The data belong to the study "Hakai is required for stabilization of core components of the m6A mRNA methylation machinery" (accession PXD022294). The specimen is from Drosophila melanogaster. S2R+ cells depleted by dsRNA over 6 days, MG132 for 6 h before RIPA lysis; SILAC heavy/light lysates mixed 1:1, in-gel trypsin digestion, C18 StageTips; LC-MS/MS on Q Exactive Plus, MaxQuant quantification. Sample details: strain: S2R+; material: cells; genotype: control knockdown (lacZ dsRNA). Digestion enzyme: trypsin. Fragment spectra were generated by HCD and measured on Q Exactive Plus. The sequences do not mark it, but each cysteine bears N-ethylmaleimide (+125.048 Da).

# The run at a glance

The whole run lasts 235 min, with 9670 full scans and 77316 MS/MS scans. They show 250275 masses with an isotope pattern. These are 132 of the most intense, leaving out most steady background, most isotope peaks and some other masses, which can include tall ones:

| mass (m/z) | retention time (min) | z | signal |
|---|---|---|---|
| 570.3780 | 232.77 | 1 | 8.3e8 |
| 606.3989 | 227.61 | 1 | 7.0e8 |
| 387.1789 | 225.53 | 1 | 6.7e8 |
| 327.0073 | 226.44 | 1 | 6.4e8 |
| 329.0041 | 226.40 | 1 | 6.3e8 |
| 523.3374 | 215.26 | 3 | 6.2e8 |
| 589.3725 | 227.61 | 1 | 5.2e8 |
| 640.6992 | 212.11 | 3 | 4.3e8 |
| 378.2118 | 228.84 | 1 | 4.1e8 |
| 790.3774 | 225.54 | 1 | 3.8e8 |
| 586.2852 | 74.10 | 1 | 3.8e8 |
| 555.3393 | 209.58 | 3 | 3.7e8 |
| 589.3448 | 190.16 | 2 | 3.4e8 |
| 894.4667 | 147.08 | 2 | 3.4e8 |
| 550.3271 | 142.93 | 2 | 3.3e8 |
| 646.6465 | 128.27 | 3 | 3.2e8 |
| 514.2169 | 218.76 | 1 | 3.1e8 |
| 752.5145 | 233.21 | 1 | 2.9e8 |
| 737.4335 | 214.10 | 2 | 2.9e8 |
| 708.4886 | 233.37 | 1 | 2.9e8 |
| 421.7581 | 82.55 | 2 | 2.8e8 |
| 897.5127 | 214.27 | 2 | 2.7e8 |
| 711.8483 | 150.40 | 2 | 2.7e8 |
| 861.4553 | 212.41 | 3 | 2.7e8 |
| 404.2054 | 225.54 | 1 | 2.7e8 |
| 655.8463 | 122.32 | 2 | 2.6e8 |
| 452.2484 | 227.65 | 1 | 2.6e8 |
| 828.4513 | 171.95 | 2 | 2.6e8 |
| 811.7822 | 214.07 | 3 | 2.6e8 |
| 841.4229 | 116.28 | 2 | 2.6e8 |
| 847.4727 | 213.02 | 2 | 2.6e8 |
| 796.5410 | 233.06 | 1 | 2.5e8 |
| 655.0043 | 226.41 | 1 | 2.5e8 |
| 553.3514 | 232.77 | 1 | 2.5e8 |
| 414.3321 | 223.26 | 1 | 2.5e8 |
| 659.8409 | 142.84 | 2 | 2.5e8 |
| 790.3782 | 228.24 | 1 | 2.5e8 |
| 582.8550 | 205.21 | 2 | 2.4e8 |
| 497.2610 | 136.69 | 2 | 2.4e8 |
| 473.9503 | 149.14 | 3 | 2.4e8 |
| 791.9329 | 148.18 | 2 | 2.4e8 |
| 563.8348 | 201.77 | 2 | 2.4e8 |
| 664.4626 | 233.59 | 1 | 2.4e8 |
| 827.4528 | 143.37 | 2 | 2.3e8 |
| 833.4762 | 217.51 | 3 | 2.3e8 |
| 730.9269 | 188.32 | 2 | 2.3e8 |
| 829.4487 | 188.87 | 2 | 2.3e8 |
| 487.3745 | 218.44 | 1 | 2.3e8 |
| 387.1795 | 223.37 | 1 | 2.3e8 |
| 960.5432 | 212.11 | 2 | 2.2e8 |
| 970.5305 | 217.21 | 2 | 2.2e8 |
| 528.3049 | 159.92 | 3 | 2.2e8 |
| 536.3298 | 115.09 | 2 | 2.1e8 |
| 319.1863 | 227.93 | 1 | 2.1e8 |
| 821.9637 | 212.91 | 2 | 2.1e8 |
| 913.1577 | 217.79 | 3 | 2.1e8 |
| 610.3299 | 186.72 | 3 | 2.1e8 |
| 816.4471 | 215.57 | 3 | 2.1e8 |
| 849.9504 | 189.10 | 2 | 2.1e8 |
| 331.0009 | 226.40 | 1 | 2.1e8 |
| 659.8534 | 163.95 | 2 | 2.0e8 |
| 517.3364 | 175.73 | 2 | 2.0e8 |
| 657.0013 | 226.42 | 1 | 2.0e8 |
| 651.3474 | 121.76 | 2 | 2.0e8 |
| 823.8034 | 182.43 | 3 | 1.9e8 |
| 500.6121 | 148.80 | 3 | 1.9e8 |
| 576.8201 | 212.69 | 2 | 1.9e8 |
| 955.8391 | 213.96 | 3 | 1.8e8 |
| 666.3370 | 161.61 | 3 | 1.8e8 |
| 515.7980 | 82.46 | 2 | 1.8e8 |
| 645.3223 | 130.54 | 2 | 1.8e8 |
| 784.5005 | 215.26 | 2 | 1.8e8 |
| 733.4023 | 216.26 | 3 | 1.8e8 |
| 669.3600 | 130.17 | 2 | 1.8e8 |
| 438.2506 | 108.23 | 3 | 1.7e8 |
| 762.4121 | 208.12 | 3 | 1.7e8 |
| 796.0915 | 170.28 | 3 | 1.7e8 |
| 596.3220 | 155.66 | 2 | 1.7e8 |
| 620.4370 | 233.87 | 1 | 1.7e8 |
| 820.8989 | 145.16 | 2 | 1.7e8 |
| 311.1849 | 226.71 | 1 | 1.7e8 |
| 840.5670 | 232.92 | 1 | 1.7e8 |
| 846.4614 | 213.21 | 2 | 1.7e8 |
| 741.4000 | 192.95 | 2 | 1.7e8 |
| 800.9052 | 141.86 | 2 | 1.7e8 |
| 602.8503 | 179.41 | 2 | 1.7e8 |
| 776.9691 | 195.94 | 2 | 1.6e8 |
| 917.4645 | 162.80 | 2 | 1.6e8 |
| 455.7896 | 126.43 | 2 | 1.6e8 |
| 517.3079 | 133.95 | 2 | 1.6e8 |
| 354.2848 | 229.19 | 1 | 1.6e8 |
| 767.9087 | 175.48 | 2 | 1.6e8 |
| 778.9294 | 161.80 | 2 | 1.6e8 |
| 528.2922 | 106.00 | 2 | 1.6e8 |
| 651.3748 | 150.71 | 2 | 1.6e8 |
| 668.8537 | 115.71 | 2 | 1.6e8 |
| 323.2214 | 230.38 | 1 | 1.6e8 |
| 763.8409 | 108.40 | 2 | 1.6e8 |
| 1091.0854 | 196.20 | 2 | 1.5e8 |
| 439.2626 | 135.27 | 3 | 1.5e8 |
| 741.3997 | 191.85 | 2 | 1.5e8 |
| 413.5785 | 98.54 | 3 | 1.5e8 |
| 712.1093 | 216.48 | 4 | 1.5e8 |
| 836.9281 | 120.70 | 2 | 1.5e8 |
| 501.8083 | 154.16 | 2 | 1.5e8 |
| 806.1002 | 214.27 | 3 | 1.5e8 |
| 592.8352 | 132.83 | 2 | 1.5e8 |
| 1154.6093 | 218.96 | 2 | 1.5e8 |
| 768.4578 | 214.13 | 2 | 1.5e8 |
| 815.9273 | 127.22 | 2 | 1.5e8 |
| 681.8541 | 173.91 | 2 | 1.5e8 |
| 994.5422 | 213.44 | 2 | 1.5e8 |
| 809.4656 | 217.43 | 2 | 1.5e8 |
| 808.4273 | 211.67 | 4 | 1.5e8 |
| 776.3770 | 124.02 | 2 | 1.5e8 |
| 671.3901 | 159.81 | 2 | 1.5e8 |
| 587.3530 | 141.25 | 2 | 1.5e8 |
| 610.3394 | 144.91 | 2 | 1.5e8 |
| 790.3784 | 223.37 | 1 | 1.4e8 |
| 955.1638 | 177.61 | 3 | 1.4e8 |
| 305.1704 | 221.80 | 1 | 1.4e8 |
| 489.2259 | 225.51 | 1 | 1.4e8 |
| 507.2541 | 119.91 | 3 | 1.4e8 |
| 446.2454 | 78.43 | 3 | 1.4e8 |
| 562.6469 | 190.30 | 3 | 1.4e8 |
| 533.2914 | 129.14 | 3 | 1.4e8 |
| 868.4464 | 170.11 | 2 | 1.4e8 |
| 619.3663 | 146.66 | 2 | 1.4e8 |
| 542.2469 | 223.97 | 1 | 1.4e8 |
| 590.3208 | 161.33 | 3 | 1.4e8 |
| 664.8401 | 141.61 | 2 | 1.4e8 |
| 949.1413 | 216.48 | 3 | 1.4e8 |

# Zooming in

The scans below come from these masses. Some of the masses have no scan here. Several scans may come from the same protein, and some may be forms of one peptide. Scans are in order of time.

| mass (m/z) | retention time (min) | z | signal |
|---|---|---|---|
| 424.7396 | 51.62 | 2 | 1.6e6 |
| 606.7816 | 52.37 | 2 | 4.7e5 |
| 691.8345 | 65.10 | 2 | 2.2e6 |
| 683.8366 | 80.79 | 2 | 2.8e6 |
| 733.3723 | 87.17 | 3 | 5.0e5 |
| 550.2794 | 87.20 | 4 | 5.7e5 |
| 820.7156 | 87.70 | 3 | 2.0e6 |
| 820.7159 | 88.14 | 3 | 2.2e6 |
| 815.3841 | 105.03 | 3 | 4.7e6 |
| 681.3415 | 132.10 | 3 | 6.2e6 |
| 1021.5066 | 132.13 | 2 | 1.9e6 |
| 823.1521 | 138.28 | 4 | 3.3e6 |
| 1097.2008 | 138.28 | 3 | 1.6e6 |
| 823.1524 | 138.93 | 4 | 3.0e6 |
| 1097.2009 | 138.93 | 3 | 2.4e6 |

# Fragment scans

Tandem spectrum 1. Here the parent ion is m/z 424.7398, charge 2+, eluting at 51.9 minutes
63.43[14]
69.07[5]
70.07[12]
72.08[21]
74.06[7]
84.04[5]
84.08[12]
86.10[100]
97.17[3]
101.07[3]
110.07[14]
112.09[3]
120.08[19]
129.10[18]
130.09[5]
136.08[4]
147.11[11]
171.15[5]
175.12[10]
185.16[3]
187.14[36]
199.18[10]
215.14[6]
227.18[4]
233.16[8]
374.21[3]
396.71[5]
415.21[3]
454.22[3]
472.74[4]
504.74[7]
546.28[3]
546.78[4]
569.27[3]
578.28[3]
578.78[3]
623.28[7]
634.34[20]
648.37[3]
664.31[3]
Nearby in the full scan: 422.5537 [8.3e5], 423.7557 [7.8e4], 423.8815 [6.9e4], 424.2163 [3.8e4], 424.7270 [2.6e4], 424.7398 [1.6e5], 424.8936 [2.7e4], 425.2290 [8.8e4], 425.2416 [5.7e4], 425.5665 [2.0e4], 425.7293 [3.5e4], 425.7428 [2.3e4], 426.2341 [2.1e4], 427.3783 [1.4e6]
Explained peaks: 147.11: y1 +K, 634.34: y6, 215.14: b2 +TI, 129.10: y1-H2O, 130.09: y1-NH3, 74.06: a1, 187.14: a2, 84.04: Imm-E-H2O, 84.08: Imm-K-NH3, 86.10: Imm-L/I
Peptide call: TIGELTSK (prob. 80%); or anything else (prob. 20%)

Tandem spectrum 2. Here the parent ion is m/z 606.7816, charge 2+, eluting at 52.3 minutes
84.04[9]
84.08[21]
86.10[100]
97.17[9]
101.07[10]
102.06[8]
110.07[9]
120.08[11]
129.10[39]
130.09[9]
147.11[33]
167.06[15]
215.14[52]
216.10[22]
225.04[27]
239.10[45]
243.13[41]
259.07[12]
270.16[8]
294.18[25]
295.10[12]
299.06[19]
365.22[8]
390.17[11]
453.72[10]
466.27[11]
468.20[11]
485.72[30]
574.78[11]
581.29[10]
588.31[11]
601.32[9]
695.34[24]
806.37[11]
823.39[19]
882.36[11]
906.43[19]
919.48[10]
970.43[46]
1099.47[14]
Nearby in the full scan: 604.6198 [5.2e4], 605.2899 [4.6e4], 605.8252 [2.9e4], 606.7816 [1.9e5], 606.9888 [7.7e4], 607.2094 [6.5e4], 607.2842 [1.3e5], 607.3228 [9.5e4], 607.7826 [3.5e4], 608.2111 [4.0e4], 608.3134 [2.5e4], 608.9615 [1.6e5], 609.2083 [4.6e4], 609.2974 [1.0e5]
Explained peaks: 147.11: y1 +K, 294.18: y2 +F, 365.22: y3 +A, 466.27: y4 +T, 581.29: y5 +D, 695.34: y6 +N, 823.39: y7 +Q, 970.43: y8 +M[Oxidation], 485.72: y8++, 1099.47: y9 +E, 243.13: b2 +IE, 390.17: b3 +M[Oxidation], 129.10: y1-H2O, 130.09: y1-NH3, 806.37: y7-NH3, 906.43: y8-CH4SO, 453.72: y8-CH4SO++, 215.14: a2, 574.78: precursor-CH4SO++, 84.04: Imm-E-H2O, 84.08: Imm-K-NH3, 86.10: Imm-L/I, 101.07: Imm-Q, 102.06: Imm-E, 120.08: Imm-F
Peptide call: IEM[Oxidation]QNDTAFK (prob. 99%)

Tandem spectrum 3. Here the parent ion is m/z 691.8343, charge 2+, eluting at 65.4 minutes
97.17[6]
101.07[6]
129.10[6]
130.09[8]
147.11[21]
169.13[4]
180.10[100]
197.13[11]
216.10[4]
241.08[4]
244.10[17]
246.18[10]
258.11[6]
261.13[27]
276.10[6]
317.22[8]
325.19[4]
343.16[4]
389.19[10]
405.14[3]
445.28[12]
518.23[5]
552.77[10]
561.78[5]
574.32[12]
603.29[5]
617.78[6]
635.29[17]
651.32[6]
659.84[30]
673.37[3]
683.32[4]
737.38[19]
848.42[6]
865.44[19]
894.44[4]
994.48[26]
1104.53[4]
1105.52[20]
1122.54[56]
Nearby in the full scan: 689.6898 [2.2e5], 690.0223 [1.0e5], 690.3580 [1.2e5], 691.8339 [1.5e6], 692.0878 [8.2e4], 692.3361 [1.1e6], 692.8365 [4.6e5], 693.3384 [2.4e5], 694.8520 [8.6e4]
Explained peaks: 147.11: y1 +K, 246.18: y2 +V, 317.22: y3 +A, 445.28: y4 +Q, 574.32: y5 +E, 737.38: y6 +Y, 865.44: y7 +Q, 994.48: y8 +E, 1122.54: y9 +Q, 561.78: y9++, 635.29: y10++ +M[Oxidation], 261.13: b2 +LM[Oxidation], 389.19: b3 +Q, 518.23: b4 +E, 129.10: y1-H2O, 130.09: y1-NH3, 848.42: y7-NH3, 1104.53: y9-H2O, 1105.52: y9-NH3, 552.77: y9-H2O++, 603.29: y10-CH4SO++, 197.13: b2-CH4SO, 325.19: b3-CH4SO, 659.84: precursor-CH4SO++, 683.32: precursor-NH3++, 258.11: internal QE, 276.10: internal M[Oxidation]Q, 405.14: internal M[Oxidation]QE, 101.07: Imm-Q
Peptide call: LM[Oxidation]QEQYEQAVK (prob. 99%)

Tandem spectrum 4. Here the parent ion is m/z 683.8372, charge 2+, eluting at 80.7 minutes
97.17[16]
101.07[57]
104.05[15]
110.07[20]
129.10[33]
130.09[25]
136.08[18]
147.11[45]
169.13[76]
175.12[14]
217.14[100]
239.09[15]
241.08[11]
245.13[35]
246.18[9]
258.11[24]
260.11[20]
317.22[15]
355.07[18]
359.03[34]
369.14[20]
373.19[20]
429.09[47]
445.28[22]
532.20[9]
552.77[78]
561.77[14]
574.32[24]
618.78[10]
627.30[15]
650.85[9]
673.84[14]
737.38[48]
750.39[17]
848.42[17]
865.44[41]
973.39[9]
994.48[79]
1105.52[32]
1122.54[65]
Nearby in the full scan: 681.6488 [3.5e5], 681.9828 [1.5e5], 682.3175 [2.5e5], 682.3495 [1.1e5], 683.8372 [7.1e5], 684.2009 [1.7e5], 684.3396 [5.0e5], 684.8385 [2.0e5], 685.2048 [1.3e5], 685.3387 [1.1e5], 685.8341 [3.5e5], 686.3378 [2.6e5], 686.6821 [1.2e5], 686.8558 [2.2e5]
Relative to scan 3, the neutral mass is about 15.99 Da lighter. The peaks in common include scan 3's y3, y4, y5, y6, y7, y8, y9 and y9++. Shifted by that mass, divided by the ion's charge: that scan's b2 to 245.13, b3 to 373.19, y10++ to 627.30.
Explained peaks: 147.11: y1 +K, 246.18: y2 +V, 317.22: y3 +A, 445.28: y4 +Q, 574.32: y5 +E, 737.38: y6 +Y, 865.44: y7 +Q, 994.48: y8 +E, 1122.54: y9 +Q, 561.77: y9++, 627.30: y10++ +M, 245.13: b2 +LM, 373.19: b3 +Q, 129.10: y1-H2O, 130.09: y1-NH3, 848.42: y7-NH3, 1105.52: y9-NH3, 552.77: y9-H2O++, 618.78: y10-NH3++, 217.14: a2, 258.11: internal QE, 260.11: internal MQ, 101.07: Imm-Q, 104.05: Imm-M, 136.08: Imm-Y
Peptide call: LMQEQYEQAVK (prob. 99%)

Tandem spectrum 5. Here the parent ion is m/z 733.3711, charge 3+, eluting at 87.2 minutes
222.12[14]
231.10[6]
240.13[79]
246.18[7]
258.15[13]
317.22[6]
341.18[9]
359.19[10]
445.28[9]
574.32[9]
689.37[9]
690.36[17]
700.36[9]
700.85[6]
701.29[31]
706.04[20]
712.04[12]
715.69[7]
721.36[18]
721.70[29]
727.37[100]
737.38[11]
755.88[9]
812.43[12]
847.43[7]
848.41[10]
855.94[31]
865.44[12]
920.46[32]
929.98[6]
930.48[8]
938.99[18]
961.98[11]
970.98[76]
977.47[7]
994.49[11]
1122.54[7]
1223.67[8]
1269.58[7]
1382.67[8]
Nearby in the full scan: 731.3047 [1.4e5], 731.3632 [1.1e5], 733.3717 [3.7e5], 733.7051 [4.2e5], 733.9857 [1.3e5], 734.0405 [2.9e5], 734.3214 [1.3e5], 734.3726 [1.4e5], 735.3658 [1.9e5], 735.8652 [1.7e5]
Relative to scan 3, this peptide measures about 815.44 Da heavier. Shared peaks include scan 3's y2, y3, y4, y5, y6, y7, y8 and y9.
Explained peaks: 246.18: y2 +VK, 317.22: y3 +A, 445.28: y4 +Q, 574.32: y5 +E, 737.38: y6 +Y, 865.44: y7 +Q, 994.49: y8 +E, 1122.54: y9 +Q, 1269.58: y10 +M[Oxidation], 1382.67: y11 +L, 755.88: y12++ +K, 812.43: y13++ +L, 855.94: y14++ +S, 920.46: y15++ +E, 970.98: y16++ +T, 690.36: y17+++ +K, 258.15: b2 +EK, 359.19: b3 +T, 847.43: y7-H2O, 848.41: y7-NH3, 938.99: y16-CH4SO++, 961.98: y16-H2O++, 240.13: b2-H2O, 341.18: b3-H2O, 712.04: precursor-CH4SO+++, 727.37: precursor-H2O+++, 231.10: internal TE
Peptide call: EKTESLKLM[Oxidation]QEQYEQAVK (prob. 99%)

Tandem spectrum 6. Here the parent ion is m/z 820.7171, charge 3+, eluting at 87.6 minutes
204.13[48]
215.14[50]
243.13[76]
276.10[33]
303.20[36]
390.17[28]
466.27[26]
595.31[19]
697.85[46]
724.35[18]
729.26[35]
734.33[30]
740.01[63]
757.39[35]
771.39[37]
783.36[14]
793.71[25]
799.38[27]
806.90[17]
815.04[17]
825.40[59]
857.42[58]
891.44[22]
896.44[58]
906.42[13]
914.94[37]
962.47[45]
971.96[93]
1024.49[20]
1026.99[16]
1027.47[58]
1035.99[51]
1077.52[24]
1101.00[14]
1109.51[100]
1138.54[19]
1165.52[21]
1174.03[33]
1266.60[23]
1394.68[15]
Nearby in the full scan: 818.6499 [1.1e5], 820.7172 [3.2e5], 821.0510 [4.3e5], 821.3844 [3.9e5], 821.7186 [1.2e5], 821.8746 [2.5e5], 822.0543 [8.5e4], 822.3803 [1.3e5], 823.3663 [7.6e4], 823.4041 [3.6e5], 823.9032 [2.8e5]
Compared with scan 2, the neutral mass is about 1247.58 Da heavier. Shared peaks include that scan's b2 and b3. Moved by the same mass, divided by the ion's charge: scan 2's y1 to 1394.68 (y12 here), y8++ to 1109.51 (y19++ here).
Explained peaks: 204.13: y2 +GK, 303.20: y3 +V, 466.27: y4 +Y, 595.31: y5 +E, 724.35: y6 +E, 825.40: y7 +T, 896.44: y8 +A, 1024.49: y9 +Q, 1138.54: y10 +N, 1266.60: y11 +Q, 1394.68: y12 +K, 697.85: y12++, 771.39: y13++ +F, 806.90: y14++ +A, 857.42: y15++ +T, 914.94: y16++ +D, 971.96: y17++ +N, 1035.99: y18++ +Q, 1109.51: y19++ +M[Oxidation], 740.01: y19+++, 1174.03: y20++ +E, 243.13: b2 +IE, 390.17: b3 +M[Oxidation], 906.42: y16-NH3++, 1026.99: y18-H2O++, 1027.47: y18-NH3++, 1077.52: y19-CH4SO++, 1101.00: y19-NH3++, 1165.52: y20-NH3++, 215.14: a2, 799.38: precursor-CH4SO+++, 815.04: precursor-NH3+++, 276.10: internal M[Oxidation]Q
Peptide call: IEM[Oxidation]QNDTAFKQNQATEEYVGK (prob. 99%)

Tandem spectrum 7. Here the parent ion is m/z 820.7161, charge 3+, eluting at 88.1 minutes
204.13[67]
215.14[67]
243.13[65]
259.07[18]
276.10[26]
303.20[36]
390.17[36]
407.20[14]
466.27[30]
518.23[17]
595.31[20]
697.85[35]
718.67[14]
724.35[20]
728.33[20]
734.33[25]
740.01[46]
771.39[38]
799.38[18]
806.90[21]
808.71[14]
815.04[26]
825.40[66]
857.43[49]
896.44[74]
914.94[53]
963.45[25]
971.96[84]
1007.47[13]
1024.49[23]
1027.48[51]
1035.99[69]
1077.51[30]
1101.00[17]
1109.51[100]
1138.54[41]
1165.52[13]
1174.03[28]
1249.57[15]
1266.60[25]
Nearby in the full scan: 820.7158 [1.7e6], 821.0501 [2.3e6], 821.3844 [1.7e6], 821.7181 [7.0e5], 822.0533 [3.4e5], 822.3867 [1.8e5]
The same precursor as scan 6. Recurring here: scan 6's y14++, y15++, y16++, y17++, y18++, y19++, y19+++ and y20++.
Explained peaks: 204.13: y2 +GK, 303.20: y3 +V, 466.27: y4 +Y, 595.31: y5 +E, 724.35: y6 +E, 825.40: y7 +T, 896.44: y8 +A, 1024.49: y9 +Q, 1138.54: y10 +N, 1266.60: y11 +Q, 697.85: y12++ +K, 771.39: y13++ +F, 806.90: y14++ +A, 857.43: y15++ +T, 914.94: y16++ +D, 971.96: y17++ +N, 1035.99: y18++ +Q, 1109.51: y19++ +M[Oxidation], 740.01: y19+++, 1174.03: y20++ +E, 243.13: b2 +IE, 390.17: b3 +M[Oxidation], 518.23: b4 +Q, 1007.47: y9-NH3, 1249.57: y11-NH3, 963.45: y17-NH3++, 1027.48: y18-NH3++, 1077.51: y19-CH4SO++, 1101.00: y19-NH3++, 1165.52: y20-NH3++, 215.14: a2, 799.38: precursor-CH4SO+++, 815.04: precursor-NH3+++, 276.10: internal M[Oxidation]Q
Peptide call: IEM[Oxidation]QNDTAFKQNQATEEYVGK (prob. 99%)

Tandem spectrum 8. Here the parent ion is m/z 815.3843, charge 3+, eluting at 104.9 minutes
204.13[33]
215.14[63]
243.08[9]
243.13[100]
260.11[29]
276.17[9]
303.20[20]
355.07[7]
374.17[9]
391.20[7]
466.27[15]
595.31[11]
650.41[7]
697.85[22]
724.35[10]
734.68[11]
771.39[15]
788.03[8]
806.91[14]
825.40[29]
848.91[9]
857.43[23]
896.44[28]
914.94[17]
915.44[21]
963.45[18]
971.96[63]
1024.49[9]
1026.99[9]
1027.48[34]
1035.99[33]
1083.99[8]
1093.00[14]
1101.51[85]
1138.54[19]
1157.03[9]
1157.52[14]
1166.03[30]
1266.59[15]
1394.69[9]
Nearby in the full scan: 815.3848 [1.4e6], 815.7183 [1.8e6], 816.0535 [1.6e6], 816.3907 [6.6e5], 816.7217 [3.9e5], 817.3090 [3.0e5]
Relative to scan 7, the neutral mass is about 16.00 Da lighter. Recurring here: scan 7's y11, y12++, y13++, y14++, y15++, y16++, y17++ and y18++. Shifted by that mass, divided by the ion's charge: scan 7's b3 to 374.17, y19++ to 1101.51, y19+++ to 734.68, y20++ to 1166.03.
Explained peaks: 204.13: y2 +GK, 303.20: y3 +V, 466.27: y4 +Y, 595.31: y5 +E, 724.35: y6 +E, 825.40: y7 +T, 896.44: y8 +A, 1024.49: y9 +Q, 1138.54: y10 +N, 1266.59: y11 +Q, 1394.69: y12 +K, 697.85: y12++, 771.39: y13++ +F, 806.91: y14++ +A, 857.43: y15++ +T, 914.94: y16++ +D, 971.96: y17++ +N, 1035.99: y18++ +Q, 1101.51: y19++ +M, 734.68: y19+++, 1166.03: y20++ +E, 243.13: b2 +IE, 374.17: b3 +M, 848.91: y15-NH3++, 963.45: y17-NH3++, 1026.99: y18-H2O++, 1027.48: y18-NH3++, 1093.00: y19-NH3++, 1157.03: y20-H2O++, 1157.52: y20-NH3++, 215.14: a2, 260.11: internal MQ, 915.44: y16++ 13C
Peptide call: IEMQNDTAFKQNQATEEYVGK (prob. 99%)

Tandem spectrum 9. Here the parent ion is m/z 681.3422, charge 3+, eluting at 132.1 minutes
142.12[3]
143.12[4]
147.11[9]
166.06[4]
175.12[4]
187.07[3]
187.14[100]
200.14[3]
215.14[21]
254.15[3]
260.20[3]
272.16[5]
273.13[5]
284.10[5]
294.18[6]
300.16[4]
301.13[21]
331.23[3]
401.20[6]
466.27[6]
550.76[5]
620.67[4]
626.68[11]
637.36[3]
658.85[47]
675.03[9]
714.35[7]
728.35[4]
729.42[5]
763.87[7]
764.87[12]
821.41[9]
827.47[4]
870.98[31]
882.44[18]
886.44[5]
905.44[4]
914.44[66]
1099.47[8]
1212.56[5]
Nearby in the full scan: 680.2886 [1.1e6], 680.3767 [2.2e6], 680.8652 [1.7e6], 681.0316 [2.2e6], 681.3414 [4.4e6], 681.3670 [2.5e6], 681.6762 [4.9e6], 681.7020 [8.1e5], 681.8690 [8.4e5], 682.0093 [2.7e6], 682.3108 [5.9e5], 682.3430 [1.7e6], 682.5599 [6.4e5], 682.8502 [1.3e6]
Compared with scan 2, this peptide measures about 829.46 Da heavier. The peaks in common include scan 2's y1, y2, y4 and y9.
Explained peaks: 147.11: y1 +K, 294.18: y2 +F, 466.27: y4 +TA, 1099.47: y9, 1212.56: y10 +I, 714.35: y12++ +SK, 764.87: y13++ +T, 821.41: y14++ +L, 914.44: y16++ +GE, 215.14: b2 +TI, 272.16: b3 +G, 401.20: b4 +E, 882.44: y16-CH4SO++, 905.44: y16-H2O++, 254.15: b3-H2O, 187.14: a2, 187.07: internal GE, 300.16: internal IGE
Peptide call: TIGELTSKIEM[Oxidation]QNDTAFK (prob. 99%)

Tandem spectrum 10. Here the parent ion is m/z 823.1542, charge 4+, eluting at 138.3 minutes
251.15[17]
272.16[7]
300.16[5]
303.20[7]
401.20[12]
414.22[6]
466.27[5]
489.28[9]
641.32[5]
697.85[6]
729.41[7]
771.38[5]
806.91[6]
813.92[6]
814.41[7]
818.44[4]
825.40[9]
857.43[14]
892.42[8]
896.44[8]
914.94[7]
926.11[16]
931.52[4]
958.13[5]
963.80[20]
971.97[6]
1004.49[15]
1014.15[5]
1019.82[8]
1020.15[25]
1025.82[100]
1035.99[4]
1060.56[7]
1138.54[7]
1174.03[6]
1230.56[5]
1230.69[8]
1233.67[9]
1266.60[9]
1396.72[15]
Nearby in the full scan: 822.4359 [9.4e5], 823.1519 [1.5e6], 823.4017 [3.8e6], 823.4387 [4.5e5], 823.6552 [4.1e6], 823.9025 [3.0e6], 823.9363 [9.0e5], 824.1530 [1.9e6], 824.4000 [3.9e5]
Against scan 6, this peptide measures about 829.46 Da heavier. Shared peaks include that scan's y12++, y13++, y14++, y15++, y16++, y17++, y18++ and y20++.
Explained peaks: 303.20: y3 +VGK, 466.27: y4 +Y, 825.40: y7 +TEE, 896.44: y8 +A, 1138.54: y10 +NQ, 1266.60: y11 +Q, 697.85: y12++ +K, 771.38: y13++ +F, 806.91: y14++ +A, 857.43: y15++ +T, 914.94: y16++ +D, 971.97: y17++ +N, 1035.99: y18++ +Q, 1174.03: y20++ +EM[Oxidation], 1230.56: y21++ +I, 892.42: y23+++ +SK, 926.11: y24+++ +T, 963.80: y25+++ +L, 1025.82: y27+++ +GE, 272.16: b3 +TIG, 401.20: b4 +E, 300.16: internal IGE
Peptide call: TIGELTSKIEM[Oxidation]QNDTAFKQNQATEEYVGK (prob. 99%)

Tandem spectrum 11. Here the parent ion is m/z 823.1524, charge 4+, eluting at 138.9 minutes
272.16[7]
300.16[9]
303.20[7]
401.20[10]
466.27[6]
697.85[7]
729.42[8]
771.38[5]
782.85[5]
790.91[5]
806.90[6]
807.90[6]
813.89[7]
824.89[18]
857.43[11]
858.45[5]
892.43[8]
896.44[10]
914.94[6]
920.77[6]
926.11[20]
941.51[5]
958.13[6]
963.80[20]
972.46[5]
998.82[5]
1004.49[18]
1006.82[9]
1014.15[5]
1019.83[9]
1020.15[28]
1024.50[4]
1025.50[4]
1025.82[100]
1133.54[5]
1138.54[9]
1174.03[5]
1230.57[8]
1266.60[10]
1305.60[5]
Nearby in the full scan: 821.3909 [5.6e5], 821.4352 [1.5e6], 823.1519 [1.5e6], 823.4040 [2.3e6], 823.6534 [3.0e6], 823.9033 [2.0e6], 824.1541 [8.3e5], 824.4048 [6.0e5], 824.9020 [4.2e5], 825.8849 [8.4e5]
The same precursor as scan 10. Recurring here: scan 10's y15++, y16++, y20++, y21++, y23+++, y24+++, y25+++ and y27+++.
Explained peaks: 303.20: y3 +VGK, 466.27: y4 +Y, 896.44: y8, 1024.50: y9 +Q, 1138.54: y10 +N, 1266.60: y11 +Q, 697.85: y12++ +K, 771.38: y13++ +F, 806.90: y14++ +A, 857.43: y15++ +T, 914.94: y16++ +D, 1174.03: y20++, 1230.57: y21++ +I, 892.43: y23+++ +SK, 926.11: y24+++ +T, 963.80: y25+++ +L, 1006.82: y26+++ +E, 1025.82: y27+++ +G, 272.16: b3 +TIG, 401.20: b4 +E, 300.16: internal IGE, 1025.50: y9 13C
Peptide call: TIGELTSKIEM[Oxidation]QNDTAFKQNQATEEYVGK (prob. 99%)

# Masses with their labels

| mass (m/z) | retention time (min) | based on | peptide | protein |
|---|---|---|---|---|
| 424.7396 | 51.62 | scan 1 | TIGELTSK (uncertain) | Mgtor, if the peptide is right |
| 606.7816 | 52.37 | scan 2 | IEM[Oxidation]QNDTAFK | Mgtor |
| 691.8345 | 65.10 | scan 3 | LM[Oxidation]QEQYEQAVK | Mgtor |
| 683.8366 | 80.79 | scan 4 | LMQEQYEQAVK | Mgtor |
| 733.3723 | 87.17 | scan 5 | EKTESLKLM[Oxidation]QEQYEQAVK | Mgtor |
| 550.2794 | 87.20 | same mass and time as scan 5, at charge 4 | EKTESLKLM[Oxidation]QEQYEQAVK | Mgtor |
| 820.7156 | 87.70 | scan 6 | IEM[Oxidation]QNDTAFKQNQATEEYVGK | Mgtor |
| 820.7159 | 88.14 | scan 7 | IEM[Oxidation]QNDTAFKQNQATEEYVGK | Mgtor |
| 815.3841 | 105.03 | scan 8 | IEMQNDTAFKQNQATEEYVGK | Mgtor |
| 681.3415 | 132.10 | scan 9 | TIGELTSKIEM[Oxidation]QNDTAFK | Mgtor |
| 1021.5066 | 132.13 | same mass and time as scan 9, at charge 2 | TIGELTSKIEM[Oxidation]QNDTAFK | Mgtor |
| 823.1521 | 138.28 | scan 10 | TIGELTSKIEM[Oxidation]QNDTAFKQNQATEEYVGK | Mgtor |
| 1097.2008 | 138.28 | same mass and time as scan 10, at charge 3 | TIGELTSKIEM[Oxidation]QNDTAFKQNQATEEYVGK | Mgtor |
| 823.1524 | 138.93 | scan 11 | TIGELTSKIEM[Oxidation]QNDTAFKQNQATEEYVGK | Mgtor |
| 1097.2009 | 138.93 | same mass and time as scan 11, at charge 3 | TIGELTSKIEM[Oxidation]QNDTAFKQNQATEEYVGK | Mgtor |

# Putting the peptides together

- Scans 2, 3, 4, 5, 6, 7, 8, 9, 10 and 11: 6 peptides of Nucleoprotein TPR (Mgtor, A1Z8P9). These scans cover residues 224-270 of its 2346 residues. Scan 1 may belong here too.